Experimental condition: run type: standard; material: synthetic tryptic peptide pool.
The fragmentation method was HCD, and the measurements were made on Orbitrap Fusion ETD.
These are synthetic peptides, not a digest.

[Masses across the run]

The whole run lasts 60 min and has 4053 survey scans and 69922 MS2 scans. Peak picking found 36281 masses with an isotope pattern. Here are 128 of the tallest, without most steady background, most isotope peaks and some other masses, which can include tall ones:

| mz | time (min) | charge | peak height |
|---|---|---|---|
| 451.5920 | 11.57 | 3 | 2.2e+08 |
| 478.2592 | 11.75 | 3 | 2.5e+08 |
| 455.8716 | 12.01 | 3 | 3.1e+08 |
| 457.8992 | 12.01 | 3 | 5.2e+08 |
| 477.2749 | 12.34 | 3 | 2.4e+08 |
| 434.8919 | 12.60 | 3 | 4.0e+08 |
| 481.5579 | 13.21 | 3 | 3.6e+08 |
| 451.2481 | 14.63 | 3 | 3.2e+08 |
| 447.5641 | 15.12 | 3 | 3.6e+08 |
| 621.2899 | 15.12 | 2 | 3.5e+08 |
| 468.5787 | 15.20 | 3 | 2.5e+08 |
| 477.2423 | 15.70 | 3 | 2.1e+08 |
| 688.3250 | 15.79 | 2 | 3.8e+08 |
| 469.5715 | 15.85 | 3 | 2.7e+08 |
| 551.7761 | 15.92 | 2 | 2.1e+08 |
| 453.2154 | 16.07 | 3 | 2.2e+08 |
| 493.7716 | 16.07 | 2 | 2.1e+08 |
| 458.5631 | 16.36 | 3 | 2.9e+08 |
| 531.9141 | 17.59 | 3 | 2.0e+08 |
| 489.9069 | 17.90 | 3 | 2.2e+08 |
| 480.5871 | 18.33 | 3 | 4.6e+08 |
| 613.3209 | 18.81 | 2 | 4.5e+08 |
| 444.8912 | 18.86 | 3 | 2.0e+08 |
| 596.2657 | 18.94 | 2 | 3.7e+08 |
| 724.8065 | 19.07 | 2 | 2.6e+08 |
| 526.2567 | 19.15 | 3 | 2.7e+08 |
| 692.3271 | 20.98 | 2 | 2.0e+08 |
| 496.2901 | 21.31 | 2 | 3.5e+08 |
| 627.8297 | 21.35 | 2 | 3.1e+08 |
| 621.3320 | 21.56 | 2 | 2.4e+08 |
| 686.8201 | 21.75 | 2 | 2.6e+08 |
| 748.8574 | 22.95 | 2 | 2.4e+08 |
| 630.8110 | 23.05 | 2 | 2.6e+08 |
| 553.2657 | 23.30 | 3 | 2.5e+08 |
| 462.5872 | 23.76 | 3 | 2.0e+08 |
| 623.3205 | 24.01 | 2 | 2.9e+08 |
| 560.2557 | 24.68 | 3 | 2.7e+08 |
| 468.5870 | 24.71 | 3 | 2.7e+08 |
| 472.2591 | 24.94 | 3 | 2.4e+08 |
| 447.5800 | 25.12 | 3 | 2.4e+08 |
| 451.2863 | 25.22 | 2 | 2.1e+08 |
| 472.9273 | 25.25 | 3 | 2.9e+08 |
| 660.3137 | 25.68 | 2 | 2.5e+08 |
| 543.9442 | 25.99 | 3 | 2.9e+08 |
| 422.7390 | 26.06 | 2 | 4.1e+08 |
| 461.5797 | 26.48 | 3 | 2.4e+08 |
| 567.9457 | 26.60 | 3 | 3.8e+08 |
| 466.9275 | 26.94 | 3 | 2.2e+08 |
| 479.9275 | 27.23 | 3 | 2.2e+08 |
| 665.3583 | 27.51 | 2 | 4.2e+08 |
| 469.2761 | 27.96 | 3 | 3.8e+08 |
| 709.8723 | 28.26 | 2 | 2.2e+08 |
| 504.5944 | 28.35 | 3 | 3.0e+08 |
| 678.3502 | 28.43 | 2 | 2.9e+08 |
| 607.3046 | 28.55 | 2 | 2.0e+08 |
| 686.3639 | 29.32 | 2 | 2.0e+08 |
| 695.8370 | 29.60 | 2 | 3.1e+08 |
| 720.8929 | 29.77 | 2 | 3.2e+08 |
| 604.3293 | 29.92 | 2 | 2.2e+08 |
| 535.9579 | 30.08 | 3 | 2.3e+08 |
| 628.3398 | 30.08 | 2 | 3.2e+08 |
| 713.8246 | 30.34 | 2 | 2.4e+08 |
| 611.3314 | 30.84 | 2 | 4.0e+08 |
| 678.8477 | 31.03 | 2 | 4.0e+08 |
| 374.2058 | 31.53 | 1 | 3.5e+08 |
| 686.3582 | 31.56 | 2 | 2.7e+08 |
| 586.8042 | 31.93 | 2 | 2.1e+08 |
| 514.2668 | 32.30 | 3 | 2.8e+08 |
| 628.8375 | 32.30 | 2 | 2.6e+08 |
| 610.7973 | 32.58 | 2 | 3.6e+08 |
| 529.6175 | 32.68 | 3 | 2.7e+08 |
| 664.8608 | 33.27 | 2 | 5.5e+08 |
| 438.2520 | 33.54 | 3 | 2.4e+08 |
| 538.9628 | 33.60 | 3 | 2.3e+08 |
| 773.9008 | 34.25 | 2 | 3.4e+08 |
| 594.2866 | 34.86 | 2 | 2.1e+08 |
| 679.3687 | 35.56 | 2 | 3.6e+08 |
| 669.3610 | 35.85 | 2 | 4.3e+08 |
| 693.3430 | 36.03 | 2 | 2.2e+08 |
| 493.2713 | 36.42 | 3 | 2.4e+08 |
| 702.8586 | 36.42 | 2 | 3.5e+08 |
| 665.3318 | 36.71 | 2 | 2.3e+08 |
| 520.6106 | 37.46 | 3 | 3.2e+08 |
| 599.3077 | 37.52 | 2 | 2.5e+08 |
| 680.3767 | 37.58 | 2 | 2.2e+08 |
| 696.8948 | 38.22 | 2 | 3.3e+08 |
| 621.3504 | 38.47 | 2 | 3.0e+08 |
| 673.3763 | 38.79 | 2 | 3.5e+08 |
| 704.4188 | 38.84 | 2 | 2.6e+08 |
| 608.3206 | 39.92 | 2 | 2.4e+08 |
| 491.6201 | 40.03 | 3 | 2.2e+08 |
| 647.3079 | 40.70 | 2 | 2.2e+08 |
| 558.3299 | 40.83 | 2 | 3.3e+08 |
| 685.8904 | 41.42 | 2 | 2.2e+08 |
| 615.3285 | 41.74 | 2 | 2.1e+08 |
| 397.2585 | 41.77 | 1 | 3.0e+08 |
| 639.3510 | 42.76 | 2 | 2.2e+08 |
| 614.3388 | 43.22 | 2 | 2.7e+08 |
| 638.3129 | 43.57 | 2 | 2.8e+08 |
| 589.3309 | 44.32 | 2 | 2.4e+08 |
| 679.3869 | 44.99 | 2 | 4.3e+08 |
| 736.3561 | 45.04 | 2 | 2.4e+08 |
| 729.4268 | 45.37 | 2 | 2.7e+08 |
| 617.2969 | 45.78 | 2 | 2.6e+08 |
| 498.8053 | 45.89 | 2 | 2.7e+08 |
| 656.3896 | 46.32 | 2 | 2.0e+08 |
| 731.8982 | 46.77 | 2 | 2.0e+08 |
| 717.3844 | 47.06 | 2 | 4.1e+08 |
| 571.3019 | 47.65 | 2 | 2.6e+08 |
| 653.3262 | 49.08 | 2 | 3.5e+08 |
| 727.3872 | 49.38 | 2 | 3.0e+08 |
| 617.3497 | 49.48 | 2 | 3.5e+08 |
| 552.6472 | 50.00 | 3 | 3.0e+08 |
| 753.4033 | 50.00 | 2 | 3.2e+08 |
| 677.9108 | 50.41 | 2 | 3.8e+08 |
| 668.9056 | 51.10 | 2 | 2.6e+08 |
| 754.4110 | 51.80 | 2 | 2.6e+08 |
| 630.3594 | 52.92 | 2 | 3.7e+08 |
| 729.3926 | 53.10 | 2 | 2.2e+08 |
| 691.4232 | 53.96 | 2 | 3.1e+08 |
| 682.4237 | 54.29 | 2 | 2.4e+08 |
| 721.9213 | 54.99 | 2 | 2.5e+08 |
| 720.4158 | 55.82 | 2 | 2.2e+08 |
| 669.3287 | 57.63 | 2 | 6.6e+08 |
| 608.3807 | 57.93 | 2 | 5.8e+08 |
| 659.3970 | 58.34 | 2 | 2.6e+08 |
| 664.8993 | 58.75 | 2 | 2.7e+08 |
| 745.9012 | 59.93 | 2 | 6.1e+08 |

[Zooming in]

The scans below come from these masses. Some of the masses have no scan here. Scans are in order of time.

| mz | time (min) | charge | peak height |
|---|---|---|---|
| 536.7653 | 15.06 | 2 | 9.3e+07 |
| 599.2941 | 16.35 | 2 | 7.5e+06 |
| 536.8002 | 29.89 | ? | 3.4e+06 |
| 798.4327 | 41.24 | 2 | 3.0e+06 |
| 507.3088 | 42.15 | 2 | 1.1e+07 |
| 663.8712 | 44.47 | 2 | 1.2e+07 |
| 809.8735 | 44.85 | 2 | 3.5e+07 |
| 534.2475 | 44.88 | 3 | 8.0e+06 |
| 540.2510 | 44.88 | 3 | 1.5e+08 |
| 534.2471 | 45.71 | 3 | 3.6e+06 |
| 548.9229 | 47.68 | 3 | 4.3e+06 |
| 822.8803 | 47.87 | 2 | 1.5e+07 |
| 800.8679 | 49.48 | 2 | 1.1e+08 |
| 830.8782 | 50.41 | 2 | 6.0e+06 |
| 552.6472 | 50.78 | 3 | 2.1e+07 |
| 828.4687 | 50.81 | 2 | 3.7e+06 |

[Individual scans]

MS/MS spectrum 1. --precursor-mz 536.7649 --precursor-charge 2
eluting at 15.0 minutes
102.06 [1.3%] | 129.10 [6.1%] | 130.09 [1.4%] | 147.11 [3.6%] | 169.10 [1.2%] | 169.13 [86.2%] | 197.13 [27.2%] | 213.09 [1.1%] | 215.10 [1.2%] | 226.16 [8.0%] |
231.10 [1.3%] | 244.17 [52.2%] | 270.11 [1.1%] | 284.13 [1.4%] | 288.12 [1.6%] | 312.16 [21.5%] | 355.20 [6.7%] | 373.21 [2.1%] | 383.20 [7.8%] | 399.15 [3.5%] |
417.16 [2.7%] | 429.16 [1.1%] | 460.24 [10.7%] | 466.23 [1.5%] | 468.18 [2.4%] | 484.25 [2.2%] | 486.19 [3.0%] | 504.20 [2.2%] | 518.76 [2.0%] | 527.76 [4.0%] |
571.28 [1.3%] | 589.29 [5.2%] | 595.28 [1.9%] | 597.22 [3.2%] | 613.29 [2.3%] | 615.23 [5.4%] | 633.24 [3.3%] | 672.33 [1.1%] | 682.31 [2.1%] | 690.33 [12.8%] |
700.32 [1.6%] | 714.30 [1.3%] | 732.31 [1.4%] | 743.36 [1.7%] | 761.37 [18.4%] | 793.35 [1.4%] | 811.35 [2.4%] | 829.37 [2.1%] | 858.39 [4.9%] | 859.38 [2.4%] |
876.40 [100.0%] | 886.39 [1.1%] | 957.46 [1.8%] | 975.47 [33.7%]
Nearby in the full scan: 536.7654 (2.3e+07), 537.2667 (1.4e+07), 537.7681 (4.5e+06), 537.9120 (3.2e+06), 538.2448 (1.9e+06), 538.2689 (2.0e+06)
Call: PVDATESEPK, secure
Peak assignments:
Imm-E 102.06
y1-H2O 129.10
y1-NH3 130.09
y1 147.11
a2 169.13
b2 197.13
internal-TE-H2O 213.09
internal-VD 215.10
y2-H2O 226.16
internal-TE 231.10
y2 244.17
internal-DAT-H2O 270.11
internal-DAT 288.12
b3 312.16
y3-H2O 355.20
y3 373.21
b4 383.20
internal-DATE 417.16
y4 460.24
b5-H2O 466.23
b5 484.25
precursor-H2O(2+) 527.76
y5-H2O 571.28
y5 589.29
b6-H2O 595.28
b6 613.29
y6-H2O 672.33
b7-H2O 682.31
y6 690.33
b7 700.32
y7-H2O 743.36
y7 761.37
b8-H2O 811.35
b8 829.37
y8-H2O 858.39
y8-H2O isotope 859.38
y8 876.40
y9-H2O 957.46
y9 975.47

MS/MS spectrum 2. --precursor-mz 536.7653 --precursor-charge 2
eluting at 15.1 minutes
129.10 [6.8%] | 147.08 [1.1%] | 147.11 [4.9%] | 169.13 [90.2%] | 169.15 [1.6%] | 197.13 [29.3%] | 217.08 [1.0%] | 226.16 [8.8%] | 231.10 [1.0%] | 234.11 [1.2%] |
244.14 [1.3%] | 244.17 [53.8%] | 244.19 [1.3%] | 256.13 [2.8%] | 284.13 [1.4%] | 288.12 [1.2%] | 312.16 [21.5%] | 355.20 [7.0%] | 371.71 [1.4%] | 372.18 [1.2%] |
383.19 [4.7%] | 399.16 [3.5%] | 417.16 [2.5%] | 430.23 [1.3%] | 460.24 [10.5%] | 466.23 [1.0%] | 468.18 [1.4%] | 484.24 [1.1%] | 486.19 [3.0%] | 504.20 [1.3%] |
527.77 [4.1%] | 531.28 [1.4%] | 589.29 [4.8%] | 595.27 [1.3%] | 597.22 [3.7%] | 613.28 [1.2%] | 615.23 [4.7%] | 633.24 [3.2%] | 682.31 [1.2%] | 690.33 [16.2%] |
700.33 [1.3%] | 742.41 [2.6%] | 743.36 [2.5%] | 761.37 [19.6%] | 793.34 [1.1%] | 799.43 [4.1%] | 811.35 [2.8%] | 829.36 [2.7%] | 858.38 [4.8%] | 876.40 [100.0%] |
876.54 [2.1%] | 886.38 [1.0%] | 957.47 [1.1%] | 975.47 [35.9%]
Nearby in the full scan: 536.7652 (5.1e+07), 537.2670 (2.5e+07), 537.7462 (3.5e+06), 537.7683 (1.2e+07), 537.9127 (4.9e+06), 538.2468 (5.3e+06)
The same precursor as scan 1 and at about the same time. The peaks in common include that scan's y1, y2, y4, y5, y6, y7, y8 and y9.
Call: PVDATESEPK, secure
Peak assignments:
y1-H2O 129.10
y1 147.11
a2 169.13
b2 197.13
internal-ES 217.08
y2-H2O 226.16
internal-TE 231.10
y2 244.17
internal-DAT 288.12
b3 312.16
y3-H2O 355.20
y7-H2O(2+) 372.18
b4 383.19
internal-DATE 417.16
y4 460.24
b5-H2O 466.23
b5 484.24
y5 589.29
b6-H2O 595.27
b7-H2O 682.31
y6 690.33
y7-H2O 743.36
y7 761.37
b8-H2O 811.35
b8 829.36
y8-H2O 858.38
y8 876.40
y9-H2O 957.47
y9 975.47

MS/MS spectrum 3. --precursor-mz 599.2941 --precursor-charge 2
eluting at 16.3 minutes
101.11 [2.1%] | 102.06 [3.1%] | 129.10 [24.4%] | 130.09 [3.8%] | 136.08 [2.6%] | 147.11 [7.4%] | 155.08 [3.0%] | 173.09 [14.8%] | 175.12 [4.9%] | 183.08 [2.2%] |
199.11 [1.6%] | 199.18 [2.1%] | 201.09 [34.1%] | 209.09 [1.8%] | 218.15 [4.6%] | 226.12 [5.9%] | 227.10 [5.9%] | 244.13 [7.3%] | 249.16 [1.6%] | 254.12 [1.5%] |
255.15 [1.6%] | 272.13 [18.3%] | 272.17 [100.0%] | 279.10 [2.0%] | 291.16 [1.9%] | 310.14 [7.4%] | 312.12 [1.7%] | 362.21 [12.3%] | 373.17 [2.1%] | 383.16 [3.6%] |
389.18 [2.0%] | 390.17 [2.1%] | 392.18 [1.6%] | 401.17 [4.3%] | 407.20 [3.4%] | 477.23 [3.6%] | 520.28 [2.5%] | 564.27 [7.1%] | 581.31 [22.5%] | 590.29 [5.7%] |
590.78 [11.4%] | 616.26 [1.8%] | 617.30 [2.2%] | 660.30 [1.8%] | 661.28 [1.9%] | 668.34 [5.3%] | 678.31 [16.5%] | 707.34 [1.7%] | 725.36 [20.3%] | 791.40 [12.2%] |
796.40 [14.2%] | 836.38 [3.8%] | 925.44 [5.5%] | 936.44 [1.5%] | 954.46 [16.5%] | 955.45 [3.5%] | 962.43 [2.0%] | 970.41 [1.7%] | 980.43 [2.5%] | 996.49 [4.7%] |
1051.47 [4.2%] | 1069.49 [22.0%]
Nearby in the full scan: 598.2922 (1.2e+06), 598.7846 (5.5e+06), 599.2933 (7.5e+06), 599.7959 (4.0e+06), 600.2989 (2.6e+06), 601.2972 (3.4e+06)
Call: KDYLNSDGSAK, secure
Peak assignments:
a1 101.11
y1-H2O 129.10
y1-NH3 130.09
Imm-Y 136.08
y1 147.11
y2 218.15
b2-H2O 226.12
b2-NH3 227.10
b2 244.13
y4 362.21
b3-H2O 389.18
b3-NH3 390.17
internal-DYL 392.18
b3 407.20
y5 477.23
b4 520.28
y6 564.27
precursor-H2O(2+) 590.29
precursor-NH3(2+) 590.78
b5-NH3 617.30
y7-H2O 660.30
y7-NH3 661.28
y7 678.31
y8 791.40
b7 836.38
y9-H2O 936.44
y9 954.46
y9 isotope 955.45
b9-H2O 962.43
b9 980.43
b10 1051.47
y10 1069.49

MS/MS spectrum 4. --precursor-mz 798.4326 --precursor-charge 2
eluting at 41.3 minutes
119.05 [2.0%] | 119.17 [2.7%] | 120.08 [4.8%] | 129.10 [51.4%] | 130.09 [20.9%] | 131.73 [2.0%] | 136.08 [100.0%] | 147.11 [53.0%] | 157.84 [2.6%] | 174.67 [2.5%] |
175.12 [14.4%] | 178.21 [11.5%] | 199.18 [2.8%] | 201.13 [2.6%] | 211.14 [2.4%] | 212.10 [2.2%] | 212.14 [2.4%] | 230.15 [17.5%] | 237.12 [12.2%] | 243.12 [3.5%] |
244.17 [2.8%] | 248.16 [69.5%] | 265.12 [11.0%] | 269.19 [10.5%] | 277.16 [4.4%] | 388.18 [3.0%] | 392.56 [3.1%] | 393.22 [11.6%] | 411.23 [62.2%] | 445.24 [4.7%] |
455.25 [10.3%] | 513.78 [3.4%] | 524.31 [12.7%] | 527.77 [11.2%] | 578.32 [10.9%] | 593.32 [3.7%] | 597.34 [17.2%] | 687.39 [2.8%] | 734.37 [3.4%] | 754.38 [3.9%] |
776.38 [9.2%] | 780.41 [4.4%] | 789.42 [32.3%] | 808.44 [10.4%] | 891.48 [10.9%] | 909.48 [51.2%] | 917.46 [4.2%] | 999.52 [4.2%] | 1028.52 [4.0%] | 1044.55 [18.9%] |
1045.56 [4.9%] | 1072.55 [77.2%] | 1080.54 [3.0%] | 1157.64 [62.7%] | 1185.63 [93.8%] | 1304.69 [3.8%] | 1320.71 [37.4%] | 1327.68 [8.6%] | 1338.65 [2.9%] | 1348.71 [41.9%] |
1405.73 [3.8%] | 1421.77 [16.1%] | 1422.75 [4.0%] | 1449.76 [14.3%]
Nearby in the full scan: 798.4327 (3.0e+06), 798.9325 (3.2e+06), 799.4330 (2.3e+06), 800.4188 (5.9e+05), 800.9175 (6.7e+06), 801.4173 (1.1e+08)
Call: (ac)-LIGDRPNTYIYTK, probable
Peak assignments:
y1-H2O 129.10
y1-NH3 130.09
Imm-Y 136.08
y1 147.11
internal-PN 212.10
y2-H2O 230.15
internal-TY-CO 237.12
y2 248.16
internal-TY 265.12
b2 269.19
internal-YI 277.16
y3-H2O 393.22
y3 411.23
b8(2+) 455.25
y4 524.31
b9-H2O(2+) 527.77
y9(2+) 578.32
b10(2+) 593.32
b5 597.34
y5 687.39
precursor-H2O(2+) 789.42
b7 808.44
b8-H2O 891.48
b8 909.48
y8 999.52
a9 1044.55
a9 isotope 1045.56
b9 1072.55
a10 1157.64
b10 1185.63
a11 1320.71
y11 1327.68
b11 1348.71
a12 1421.77
y12-H2O 1422.75
b12 1449.76

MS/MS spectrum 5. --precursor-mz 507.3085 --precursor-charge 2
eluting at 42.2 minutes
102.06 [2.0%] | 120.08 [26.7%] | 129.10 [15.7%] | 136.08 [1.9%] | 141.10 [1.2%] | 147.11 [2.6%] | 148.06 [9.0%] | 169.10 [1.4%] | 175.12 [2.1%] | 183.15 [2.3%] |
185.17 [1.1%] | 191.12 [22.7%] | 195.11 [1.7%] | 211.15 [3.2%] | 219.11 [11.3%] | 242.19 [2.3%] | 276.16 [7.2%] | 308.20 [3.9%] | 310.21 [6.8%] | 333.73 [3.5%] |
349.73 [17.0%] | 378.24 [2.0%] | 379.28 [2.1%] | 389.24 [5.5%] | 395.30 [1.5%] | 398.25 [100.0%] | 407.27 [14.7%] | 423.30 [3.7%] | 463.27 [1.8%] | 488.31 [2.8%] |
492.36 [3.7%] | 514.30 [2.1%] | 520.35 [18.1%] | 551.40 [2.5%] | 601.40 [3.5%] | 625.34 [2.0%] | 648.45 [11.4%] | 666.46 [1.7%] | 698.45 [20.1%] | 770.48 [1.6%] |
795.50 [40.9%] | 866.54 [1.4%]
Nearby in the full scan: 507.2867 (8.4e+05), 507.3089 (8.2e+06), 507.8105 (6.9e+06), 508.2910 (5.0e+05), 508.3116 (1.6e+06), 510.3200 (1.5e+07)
Call: FAPPLVIKE, secure
Peak assignments:
Imm-E 102.06
Imm-F 120.08
internal-AP-CO 141.10
y1 148.06
internal-AP 169.10
internal-PL-CO 183.15
a2 191.12
internal-PP 195.11
internal-PL 211.15
b2 219.11
internal-IK 242.19
y2 276.16
internal-PPL 308.20
internal-PLV 310.21
y6(2+) 349.73
y3 389.24
y7(2+) 398.25
internal-PPLV 407.27
internal-PLVI 423.30
y4 488.31
internal-PPLVI 520.35
internal-PLVIK 551.40
y5 601.40
internal-PPLVIK 648.45
y6 698.45
y7 795.50

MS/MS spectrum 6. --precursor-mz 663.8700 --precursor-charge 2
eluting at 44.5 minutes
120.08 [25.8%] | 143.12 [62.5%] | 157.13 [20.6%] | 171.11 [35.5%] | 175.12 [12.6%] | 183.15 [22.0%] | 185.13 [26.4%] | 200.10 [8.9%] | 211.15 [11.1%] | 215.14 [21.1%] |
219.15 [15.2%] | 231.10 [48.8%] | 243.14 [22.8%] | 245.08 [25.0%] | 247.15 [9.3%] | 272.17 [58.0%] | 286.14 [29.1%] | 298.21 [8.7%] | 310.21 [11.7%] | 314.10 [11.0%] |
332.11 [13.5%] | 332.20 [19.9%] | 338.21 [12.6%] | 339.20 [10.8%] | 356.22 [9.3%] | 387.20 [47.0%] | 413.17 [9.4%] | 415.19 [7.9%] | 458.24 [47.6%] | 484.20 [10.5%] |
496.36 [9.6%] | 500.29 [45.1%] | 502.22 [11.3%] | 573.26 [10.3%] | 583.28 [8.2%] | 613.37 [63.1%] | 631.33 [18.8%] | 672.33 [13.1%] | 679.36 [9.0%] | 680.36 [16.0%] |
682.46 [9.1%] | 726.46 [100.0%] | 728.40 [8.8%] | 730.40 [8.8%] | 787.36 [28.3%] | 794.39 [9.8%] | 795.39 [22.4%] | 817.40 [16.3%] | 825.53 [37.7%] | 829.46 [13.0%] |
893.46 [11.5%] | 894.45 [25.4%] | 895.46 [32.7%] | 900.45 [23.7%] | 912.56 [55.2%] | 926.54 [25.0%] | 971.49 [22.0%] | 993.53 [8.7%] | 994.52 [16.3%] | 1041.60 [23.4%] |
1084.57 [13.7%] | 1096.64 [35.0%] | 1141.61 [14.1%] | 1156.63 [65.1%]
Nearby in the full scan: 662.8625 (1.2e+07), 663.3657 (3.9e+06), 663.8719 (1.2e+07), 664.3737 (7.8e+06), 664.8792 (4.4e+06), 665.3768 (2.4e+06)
Call: AVDESVLLLRPD, secure
Peak assignments:
a2 143.12
b2 171.11
y2 231.10
internal-DE 245.08
b3 286.14
internal-DES-H2O 314.10
internal-DES 332.11
y3 387.20
b4 415.19
b5-H2O 484.20
internal-LLLR 496.36
y4 500.29
b5 502.22
b6-H2O 583.28
y5 613.37
y6 726.46
y7 825.53
y8 912.56
y9 1041.60
b10 1096.64
y10 1156.63

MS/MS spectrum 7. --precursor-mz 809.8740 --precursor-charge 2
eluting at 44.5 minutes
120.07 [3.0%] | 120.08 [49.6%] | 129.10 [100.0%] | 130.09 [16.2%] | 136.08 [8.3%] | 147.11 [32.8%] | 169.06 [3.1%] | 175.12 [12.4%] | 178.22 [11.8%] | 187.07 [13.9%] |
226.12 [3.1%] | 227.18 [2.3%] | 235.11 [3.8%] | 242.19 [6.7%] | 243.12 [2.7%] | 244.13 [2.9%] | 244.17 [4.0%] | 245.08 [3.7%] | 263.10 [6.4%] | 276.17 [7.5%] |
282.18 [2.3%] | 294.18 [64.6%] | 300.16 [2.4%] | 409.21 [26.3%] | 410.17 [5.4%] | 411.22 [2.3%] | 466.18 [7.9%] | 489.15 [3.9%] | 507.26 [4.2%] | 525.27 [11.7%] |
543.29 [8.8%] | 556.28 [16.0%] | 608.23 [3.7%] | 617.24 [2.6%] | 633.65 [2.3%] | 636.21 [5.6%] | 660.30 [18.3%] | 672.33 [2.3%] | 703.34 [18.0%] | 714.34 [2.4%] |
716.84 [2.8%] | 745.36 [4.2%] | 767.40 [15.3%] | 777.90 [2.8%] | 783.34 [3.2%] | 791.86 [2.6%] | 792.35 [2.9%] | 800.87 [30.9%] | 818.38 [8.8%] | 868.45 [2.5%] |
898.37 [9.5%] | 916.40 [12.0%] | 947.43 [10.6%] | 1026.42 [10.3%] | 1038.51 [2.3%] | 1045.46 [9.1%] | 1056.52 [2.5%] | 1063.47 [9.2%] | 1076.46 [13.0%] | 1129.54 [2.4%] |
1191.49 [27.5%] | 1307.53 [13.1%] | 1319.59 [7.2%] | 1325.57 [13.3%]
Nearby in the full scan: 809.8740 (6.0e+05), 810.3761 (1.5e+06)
Call: EGLKDEEDFFDFK, secure
Peak assignments:
Imm-F 120.08
y1-H2O 129.10
y1-NH3 130.09
y1 147.11
b2-H2O 169.06
b2 187.07
internal-DF-CO 235.11
internal-LK 242.19
internal-KD 244.13
internal-DE 245.08
internal-DF 263.10
y2-H2O 276.17
y2 294.18
b3 300.16
y3 409.21
internal-DFF 410.17
b4-NH3 411.22
internal-DEED 489.15
b5-H2O 525.27
b5 543.29
y4 556.28
y10(2+) 660.30
b6 672.33
y5 703.34
y11(2+) 716.84
y12(2+) 745.36
precursor-H2O(2+) 800.87
y6 818.38
b8-H2O 898.37
b8 916.40
y7 947.43
b9-H2O 1045.46
b9 1063.47
y8 1076.46
y9 1191.49
b11-H2O 1307.53
y10 1319.59
b11 1325.57

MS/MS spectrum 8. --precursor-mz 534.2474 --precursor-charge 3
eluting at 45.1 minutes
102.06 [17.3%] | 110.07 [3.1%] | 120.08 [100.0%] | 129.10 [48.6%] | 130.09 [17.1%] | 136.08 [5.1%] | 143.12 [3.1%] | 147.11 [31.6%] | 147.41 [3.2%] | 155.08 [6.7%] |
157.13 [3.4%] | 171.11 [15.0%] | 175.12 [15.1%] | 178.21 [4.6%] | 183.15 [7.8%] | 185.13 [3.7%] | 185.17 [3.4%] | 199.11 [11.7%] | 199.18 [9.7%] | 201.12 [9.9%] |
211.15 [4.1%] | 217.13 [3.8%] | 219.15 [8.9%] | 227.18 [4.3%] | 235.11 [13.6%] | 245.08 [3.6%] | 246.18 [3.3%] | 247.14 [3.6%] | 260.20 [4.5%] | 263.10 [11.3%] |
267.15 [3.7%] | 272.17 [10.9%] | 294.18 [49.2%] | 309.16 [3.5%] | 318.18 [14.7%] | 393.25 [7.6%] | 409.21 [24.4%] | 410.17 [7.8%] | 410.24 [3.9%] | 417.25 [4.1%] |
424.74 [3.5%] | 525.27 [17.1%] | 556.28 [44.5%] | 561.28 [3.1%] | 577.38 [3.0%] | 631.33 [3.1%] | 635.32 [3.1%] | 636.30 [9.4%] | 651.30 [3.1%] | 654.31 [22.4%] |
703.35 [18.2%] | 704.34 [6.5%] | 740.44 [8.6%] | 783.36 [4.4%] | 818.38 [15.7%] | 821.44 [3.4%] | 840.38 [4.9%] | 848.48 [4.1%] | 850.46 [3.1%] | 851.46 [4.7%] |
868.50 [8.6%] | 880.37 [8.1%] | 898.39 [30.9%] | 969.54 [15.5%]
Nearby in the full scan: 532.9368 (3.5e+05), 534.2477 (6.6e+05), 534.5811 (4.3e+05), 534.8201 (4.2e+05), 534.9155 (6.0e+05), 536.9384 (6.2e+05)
Call: EGLKD(-h2o)EEDFFDFK, uncertain / EGLKDE(-h2o)EDFFDFK, outside chance
Peak assignments (best match):
a1 102.06
Imm-F 120.08
y1-H2O 129.10
y1-NH3 130.09
internal-GL-CO 143.12
y1 147.11
internal-GL 171.11
internal-DF-CO 235.11
internal-ED 245.08
internal-DF 263.10
y2 294.18
y3 409.21
internal-DFF 410.17
b4-H2O 410.24
b5 525.27
y4 556.28
b6-H2O 636.30
y10(2+) 651.30
b6 654.31
y5 703.35
b7 783.36
y6 818.38
b8-H2O 880.37
b8 898.39

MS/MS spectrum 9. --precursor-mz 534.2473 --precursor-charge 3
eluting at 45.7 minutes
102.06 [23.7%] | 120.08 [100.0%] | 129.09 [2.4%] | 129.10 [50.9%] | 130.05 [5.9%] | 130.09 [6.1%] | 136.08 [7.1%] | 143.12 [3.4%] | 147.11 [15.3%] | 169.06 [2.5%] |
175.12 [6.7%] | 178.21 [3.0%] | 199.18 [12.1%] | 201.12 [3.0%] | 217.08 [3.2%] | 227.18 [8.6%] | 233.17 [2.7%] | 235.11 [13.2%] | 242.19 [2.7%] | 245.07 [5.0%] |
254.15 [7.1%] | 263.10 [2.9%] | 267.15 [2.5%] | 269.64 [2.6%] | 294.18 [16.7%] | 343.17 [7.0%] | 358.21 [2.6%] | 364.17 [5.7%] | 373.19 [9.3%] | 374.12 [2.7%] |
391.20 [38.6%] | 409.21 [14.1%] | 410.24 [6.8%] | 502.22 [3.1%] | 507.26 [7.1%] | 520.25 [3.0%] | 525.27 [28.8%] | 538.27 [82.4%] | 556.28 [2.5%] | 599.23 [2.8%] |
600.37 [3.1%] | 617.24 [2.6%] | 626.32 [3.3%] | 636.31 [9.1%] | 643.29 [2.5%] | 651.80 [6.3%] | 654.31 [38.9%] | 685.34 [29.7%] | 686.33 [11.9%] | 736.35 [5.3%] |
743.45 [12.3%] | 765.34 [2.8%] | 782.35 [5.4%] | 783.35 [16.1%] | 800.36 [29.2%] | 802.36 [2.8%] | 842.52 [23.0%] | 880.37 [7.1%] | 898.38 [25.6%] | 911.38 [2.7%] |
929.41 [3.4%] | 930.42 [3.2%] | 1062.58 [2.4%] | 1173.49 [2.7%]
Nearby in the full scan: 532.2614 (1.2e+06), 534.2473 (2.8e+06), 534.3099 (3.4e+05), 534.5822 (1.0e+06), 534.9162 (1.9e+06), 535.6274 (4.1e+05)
Against scan 7, the neutral mass is about 18.01 Da lighter. Shared peaks include scan 7's y1 and y2. Shifted by that mass: scan 7's y3 to 391.20, y4 to 538.27, y5 to 685.34, y6 to 800.36, y7 to 929.41.
Call: EGLKDEEDFFD(-h2o)FK, probable
Peak assignments:
a1 102.06
Imm-F 120.08
y1-H2O 129.10
y1-NH3 130.09
y1 147.11
b2-H2O 169.06
internal-DE-CO 217.08
internal-DF-CO 235.11
internal-LK 242.19
internal-DE 245.07
internal-DF 263.10
y4(2+) 269.64
y2 294.18
y5(2+) 343.17
y3-H2O 373.19
internal-DEE 374.12
y3 391.20
b4-H2O 410.24
internal-KDEE 502.22
y4-H2O 520.25
b5-H2O 525.27
y4 538.27
b6-H2O 654.31
y5 685.34
y5 isotope 686.33
y12(2+) 736.35
y6-H2O 782.35
b7-H2O 783.35
y6 800.36
b8-H2O 898.38
y7 929.41
y7 isotope 930.42
y9 1173.49

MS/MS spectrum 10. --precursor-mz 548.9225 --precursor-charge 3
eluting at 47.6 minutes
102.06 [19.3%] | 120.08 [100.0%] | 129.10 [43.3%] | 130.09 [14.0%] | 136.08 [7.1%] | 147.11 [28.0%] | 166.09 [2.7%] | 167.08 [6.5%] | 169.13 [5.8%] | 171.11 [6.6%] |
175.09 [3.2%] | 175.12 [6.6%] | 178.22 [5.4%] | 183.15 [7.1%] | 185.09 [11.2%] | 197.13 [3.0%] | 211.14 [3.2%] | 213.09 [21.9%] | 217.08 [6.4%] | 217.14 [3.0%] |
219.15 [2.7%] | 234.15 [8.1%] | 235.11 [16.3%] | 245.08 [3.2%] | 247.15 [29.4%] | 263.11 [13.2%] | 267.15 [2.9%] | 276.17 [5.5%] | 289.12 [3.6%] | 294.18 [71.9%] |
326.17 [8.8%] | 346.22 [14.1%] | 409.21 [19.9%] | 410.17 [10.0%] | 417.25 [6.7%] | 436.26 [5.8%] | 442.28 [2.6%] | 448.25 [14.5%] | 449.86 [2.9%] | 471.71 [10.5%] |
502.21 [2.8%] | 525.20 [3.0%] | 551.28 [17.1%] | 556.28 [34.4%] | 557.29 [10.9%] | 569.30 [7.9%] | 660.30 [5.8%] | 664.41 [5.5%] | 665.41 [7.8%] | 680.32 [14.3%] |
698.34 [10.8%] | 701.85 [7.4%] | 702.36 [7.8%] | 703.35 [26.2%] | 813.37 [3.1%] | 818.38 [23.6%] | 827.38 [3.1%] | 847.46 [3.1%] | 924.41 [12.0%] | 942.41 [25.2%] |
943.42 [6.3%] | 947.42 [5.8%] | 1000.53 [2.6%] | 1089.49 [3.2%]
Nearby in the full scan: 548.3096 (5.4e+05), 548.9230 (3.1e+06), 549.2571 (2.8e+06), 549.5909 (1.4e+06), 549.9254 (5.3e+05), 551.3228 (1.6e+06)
Relative to scan 7, the neutral mass is about 26.01 Da heavier. Recurring here: that scan's y1, y2, y3, y4, y5, y6, y7 and y10(2+). Shifted by that mass: that scan's b2 to 213.09, b3 to 326.17, b5 to 569.30, b6 to 698.34, b8 to 942.41.
Call: (+26)-EGLKDEEDFFDFK, probable
Peak assignments:
Imm-E 102.06
Imm-F 120.08
y1-H2O 129.10
y1-NH3 130.09
y1 147.11
internal-GL 171.11
a2 185.09
b2 213.09
internal-DE-CO 217.08
internal-DF-CO 235.11
internal-DE 245.08
internal-DF 263.11
y2-H2O 276.17
y2 294.18
b3 326.17
y3 409.21
internal-DFF 410.17
b4-H2O 436.26
b8(2+) 471.71
internal-KDEE 502.21
internal-DFFD 525.20
b5-H2O 551.28
y4 556.28
y4 isotope 557.29
b5 569.30
y10(2+) 660.30
b6-H2O 680.32
b6 698.34
y5 703.35
y6 818.38
b7 827.38
b8-H2O 924.41
b8 942.41
b8 isotope 943.42
y7 947.42
b9 1089.49

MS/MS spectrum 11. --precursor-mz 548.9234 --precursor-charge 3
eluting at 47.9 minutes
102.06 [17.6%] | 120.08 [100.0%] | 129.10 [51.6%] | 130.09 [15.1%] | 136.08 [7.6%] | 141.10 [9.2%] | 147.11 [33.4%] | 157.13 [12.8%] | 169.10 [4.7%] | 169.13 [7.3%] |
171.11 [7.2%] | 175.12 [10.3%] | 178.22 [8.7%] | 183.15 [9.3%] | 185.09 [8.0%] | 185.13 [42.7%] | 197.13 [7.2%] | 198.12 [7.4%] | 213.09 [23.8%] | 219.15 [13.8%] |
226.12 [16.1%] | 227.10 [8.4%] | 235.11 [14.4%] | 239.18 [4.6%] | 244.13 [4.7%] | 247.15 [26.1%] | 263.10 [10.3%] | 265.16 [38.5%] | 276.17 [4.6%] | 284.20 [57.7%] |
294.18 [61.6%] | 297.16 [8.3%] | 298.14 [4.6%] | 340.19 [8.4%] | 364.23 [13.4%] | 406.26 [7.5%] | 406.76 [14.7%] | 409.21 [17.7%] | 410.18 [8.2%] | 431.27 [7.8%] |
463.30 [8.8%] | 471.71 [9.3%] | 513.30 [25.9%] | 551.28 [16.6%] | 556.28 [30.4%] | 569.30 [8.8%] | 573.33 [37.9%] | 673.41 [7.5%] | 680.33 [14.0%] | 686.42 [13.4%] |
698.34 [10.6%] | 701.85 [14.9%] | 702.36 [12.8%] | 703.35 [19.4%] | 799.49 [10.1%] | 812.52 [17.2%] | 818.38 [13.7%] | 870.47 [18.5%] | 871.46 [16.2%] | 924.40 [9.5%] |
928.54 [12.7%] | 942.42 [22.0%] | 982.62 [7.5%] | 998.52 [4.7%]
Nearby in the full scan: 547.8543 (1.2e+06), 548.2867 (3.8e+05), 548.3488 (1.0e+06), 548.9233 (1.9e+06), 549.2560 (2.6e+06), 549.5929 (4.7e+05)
Same precursor as scan 10 and at about the same time. Shared peaks include that scan's b8, b8(2+), y1, y2, y3, y4, y5 and y6.
Call: (+26)-EGLKDEEDFFDFK, probable
Peak assignments:
Imm-E 102.06
Imm-F 120.08
y1-H2O 129.10
y1-NH3 130.09
y1 147.11
a2 185.09
b2 213.09
y2-H2O 276.17
y2 294.18
y3 409.21
internal-DFF 410.18
b8(2+) 471.71
b5-H2O 551.28
y4 556.28
b5 569.30
b6-H2O 680.33
b6 698.34
y5 703.35
y6 818.38
b8-H2O 924.40
b8 942.42

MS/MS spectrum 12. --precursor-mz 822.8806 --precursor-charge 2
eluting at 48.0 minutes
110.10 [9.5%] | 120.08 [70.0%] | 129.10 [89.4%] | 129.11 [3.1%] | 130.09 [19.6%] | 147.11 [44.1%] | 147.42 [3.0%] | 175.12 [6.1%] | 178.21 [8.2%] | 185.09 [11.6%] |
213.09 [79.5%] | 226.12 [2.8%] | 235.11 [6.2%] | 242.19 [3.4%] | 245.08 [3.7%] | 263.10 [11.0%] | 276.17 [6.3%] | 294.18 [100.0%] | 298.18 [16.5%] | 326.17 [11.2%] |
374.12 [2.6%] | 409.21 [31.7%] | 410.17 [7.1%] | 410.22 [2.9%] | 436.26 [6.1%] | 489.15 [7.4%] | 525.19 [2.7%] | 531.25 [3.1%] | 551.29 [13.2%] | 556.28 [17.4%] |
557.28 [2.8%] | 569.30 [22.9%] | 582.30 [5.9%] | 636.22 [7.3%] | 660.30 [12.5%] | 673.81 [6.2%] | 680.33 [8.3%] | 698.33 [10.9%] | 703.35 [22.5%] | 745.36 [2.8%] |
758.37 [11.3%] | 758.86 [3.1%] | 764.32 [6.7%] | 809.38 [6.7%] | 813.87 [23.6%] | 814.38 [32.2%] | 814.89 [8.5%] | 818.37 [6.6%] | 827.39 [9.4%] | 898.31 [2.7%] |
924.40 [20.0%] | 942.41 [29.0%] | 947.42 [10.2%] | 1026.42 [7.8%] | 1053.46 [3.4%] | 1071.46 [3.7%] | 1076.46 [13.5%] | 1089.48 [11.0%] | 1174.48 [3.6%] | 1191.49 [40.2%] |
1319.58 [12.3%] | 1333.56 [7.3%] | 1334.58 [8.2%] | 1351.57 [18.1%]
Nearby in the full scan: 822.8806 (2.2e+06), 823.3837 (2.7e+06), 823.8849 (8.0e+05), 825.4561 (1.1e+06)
Same neutral mass as scan 10, at another charge and at about the same time. Recurring here: that scan's y1, y2, y3, y4, y5, y6, y7 and y10(2+).
Call: (+26)-EGLKDEEDFFDFK, probable
Peak assignments:
Imm-F 120.08
y1-H2O 129.10
y1-NH3 130.09
y1 147.11
a2 185.09
b2 213.09
internal-DF-CO 235.11
internal-LK 242.19
internal-DE 245.08
internal-DF 263.10
y2-H2O 276.17
y2 294.18
a3 298.18
b3 326.17
internal-DEE 374.12
y3 409.21
internal-DFF 410.17
b4-H2O 436.26
internal-DEED 489.15
internal-DFFD 525.19
b5-H2O 551.29
y4 556.28
y4 isotope 557.28
b5 569.30
y10(2+) 660.30
b6-H2O 680.33
b6 698.33
y5 703.35
y12(2+) 745.36
b7-H2O 809.38
precursor-H2O(2+) 813.87
precursor-NH3(2+) 814.38
precursor-NH3(2+) isotope 814.89
y6 818.37
b7 827.39
b8-H2O 924.40
b8 942.41
y7 947.42
b9-H2O 1071.46
y8 1076.46
b9 1089.48
y9 1191.49
y10 1319.58
b11-H2O 1333.56
b11-H2O isotope 1334.58
b11 1351.57

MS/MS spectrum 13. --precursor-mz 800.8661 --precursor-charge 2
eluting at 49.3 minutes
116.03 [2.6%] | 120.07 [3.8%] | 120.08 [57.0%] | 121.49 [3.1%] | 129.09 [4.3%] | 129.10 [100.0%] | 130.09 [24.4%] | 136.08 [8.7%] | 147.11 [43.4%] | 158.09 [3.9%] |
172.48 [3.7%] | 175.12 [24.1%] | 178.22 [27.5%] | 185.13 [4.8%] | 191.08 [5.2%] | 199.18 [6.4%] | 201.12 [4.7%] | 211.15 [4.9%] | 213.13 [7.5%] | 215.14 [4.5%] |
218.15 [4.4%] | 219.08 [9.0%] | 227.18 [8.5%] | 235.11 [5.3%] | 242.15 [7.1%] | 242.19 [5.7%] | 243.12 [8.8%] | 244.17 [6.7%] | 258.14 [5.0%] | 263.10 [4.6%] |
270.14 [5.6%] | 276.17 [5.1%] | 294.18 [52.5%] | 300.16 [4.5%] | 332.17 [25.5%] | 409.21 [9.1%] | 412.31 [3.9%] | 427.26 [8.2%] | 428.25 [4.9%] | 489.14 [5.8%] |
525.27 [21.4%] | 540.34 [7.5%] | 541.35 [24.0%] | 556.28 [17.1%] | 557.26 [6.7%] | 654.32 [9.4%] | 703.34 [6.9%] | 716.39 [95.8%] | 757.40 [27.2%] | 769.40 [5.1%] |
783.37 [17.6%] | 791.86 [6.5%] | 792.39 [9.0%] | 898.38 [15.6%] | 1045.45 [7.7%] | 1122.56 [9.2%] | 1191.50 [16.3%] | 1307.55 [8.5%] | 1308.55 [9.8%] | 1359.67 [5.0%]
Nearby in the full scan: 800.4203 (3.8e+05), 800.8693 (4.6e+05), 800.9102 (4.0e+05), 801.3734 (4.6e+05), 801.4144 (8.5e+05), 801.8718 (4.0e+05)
Call: EGLKD(-h2o)EEDFFDFK, outside chance / E(-h2o)GLKDEEDFFDFK, outside chance / EGLKDE(-h2o)EDFFDFK, outside chance / EGLKDEED(-h2o)FFDFK, outside chance
Peak assignments (best match):
Imm-F 120.08
y1-H2O 129.10
y1-NH3 130.09
y1 147.11
y2-H2O 276.17
y2 294.18
b3 300.16
y3 409.21
b4 428.25
b5 525.27
y4 556.28
b6 654.32
y5 703.34
b7 783.37
precursor-H2O(2+) 791.86
b8 898.38
b9 1045.45
b11 1307.55
b11 isotope 1308.55

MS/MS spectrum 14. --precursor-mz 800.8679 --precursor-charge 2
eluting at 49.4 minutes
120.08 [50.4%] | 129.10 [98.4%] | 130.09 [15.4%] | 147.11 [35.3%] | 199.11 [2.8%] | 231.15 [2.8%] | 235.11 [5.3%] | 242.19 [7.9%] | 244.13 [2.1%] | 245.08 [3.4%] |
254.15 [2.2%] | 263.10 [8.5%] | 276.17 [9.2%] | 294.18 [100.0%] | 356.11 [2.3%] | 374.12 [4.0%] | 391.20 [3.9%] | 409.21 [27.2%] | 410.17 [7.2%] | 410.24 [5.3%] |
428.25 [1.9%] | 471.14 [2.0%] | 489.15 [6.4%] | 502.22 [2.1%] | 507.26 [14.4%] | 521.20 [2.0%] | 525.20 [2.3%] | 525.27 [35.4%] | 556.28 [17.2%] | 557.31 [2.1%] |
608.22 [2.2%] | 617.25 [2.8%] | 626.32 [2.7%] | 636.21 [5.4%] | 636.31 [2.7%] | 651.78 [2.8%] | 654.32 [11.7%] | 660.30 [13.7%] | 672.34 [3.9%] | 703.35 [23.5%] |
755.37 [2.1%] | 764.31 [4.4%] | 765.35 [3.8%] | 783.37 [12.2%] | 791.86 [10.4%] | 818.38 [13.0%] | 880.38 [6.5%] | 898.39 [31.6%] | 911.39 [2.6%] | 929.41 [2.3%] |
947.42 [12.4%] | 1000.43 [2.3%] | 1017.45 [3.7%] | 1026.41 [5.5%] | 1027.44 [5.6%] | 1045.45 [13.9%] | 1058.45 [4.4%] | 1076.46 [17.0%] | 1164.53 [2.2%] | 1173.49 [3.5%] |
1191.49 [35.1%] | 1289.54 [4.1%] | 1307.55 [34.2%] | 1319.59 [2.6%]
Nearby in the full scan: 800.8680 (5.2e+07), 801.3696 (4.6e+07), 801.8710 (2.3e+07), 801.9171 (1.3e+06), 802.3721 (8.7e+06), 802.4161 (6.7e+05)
Call: unidentified

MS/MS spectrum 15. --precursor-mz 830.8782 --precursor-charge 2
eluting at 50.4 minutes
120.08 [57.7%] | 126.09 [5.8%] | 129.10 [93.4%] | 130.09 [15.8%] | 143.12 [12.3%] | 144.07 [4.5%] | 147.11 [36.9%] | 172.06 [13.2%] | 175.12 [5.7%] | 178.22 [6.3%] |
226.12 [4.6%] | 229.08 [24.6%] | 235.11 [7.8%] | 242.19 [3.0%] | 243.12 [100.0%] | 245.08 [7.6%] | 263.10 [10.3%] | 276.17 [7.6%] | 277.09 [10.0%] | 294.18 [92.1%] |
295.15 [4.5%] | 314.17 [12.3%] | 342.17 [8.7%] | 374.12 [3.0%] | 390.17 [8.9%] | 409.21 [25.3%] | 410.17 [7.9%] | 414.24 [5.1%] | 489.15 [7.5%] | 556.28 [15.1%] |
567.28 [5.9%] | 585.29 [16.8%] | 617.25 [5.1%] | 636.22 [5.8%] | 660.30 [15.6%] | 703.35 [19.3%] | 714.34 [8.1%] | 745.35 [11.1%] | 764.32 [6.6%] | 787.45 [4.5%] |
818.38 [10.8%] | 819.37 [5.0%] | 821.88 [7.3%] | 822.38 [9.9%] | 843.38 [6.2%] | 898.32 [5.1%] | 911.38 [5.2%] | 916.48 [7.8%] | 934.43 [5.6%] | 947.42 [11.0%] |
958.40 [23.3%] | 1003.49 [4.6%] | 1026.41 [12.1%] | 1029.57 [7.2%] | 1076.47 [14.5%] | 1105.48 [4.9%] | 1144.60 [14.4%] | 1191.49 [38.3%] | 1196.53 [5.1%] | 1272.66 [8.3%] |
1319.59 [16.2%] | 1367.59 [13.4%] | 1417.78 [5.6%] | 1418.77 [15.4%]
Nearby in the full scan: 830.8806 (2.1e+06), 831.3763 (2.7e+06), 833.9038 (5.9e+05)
Against scan 7, the neutral mass is about 42.01 Da heavier. Recurring here: scan 7's y5, y6, y7, y8, y9, y10, y10(2+) and y12(2+). Moved by the same mass: scan 7's b2 to 229.08, b3 to 342.17, b5 to 585.29, b6 to 714.34, b8 to 958.40.
Call: (ac)-EGLKDEEDFFDFK, probable
Peak assignments:
Imm-F 120.08
y1-H2O 129.10
y1-NH3 130.09
a1 144.07
y1 147.11
b1 172.06
b2 229.08
internal-DF-CO 235.11
internal-LK 242.19
internal-DE 245.08
internal-DF 263.10
y2-H2O 276.17
y2 294.18
internal-FF 295.15
a3 314.17
b3 342.17
internal-DEE 374.12
y3 409.21
internal-DFF 410.17
internal-GLKD 414.24
internal-DEED 489.15
y4 556.28
b5-H2O 567.28
b5 585.29
y10(2+) 660.30
y5 703.35
b6 714.34
y12(2+) 745.35
y6 818.38
y6 isotope 819.37
b7 843.38
y7 947.42
b8 958.40
y8 1076.47
b9 1105.48
y9 1191.49
y10 1319.59
b11 1367.59

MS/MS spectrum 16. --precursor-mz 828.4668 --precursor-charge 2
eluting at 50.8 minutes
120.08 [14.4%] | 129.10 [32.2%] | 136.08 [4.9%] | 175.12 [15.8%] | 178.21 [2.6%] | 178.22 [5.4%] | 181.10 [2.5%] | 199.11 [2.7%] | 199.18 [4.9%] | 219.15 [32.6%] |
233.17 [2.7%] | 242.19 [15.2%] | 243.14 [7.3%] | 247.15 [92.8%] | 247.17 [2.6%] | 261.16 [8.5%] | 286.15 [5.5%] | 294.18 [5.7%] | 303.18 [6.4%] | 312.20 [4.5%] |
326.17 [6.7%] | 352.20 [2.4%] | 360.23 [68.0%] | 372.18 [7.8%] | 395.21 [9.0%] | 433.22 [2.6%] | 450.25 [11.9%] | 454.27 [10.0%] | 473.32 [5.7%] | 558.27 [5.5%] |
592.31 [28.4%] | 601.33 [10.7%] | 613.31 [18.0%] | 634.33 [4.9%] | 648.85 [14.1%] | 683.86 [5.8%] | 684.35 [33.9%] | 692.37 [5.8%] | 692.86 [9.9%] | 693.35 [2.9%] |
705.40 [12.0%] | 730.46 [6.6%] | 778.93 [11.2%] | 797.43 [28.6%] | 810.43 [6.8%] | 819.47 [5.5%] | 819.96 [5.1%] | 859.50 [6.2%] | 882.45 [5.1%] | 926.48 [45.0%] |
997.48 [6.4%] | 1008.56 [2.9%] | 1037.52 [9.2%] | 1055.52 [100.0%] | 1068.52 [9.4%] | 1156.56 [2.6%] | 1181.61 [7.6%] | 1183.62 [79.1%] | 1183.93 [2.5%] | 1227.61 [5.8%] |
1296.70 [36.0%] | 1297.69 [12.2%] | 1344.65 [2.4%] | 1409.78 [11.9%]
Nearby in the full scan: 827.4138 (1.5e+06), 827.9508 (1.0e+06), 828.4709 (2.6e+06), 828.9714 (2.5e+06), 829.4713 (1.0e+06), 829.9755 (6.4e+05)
Call: VFLLKEELAYFQR, secure
Peak assignments:
Imm-F 120.08
Imm-Y 136.08
y1 175.12
a2 219.15
internal-FL-CO 233.17
internal-LK 242.19
internal-EL 243.14
b2 247.15
internal-FL 261.16
y2-NH3 286.15
y2 303.18
b3 360.23
internal-EEL 372.18
y3-NH3 433.22
y3 450.25
b4 473.32
y9(2+) 592.31
y4 613.31
y10(2+) 648.85
y5 684.35
y11(2+) 705.40
b6 730.46
y12(2+) 778.93
y6 797.43
precursor-NH3(2+) 819.96
b7 859.50
y7 926.48
y8-H2O 1037.52
y8 1055.52
y9 1183.62
y10 1296.70
y10 isotope 1297.69
y11 1409.78

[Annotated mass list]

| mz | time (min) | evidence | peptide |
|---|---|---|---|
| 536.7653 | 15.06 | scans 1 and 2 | PVDATESEPK |
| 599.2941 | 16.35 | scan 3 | KDYLNSDGSAK |
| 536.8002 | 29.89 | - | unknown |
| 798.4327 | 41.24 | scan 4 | (ac)-LIGDRPNTYIYTK |
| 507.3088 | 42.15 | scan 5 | FAPPLVIKE |
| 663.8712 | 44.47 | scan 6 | AVDESVLLLRPD |
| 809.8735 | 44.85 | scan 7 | EGLKDEEDFFDFK |
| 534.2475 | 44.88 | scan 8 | EGLKD(-h2o)EEDFFDFK (only a guess) |
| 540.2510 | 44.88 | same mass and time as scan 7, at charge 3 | EGLKDEEDFFDFK |
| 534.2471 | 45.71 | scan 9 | EGLKDEEDFFD(-h2o)FK |
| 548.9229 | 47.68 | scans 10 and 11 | (+26)-EGLKDEEDFFDFK |
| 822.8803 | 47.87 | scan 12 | (+26)-EGLKDEEDFFDFK |
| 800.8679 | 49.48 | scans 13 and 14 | EGLKD(-h2o)EEDFFDFK (only a guess) |
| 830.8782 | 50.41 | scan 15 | (ac)-EGLKDEEDFFDFK |
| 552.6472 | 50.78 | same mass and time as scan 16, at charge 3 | VFLLKEELAYFQR |
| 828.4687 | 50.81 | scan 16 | VFLLKEELAYFQR |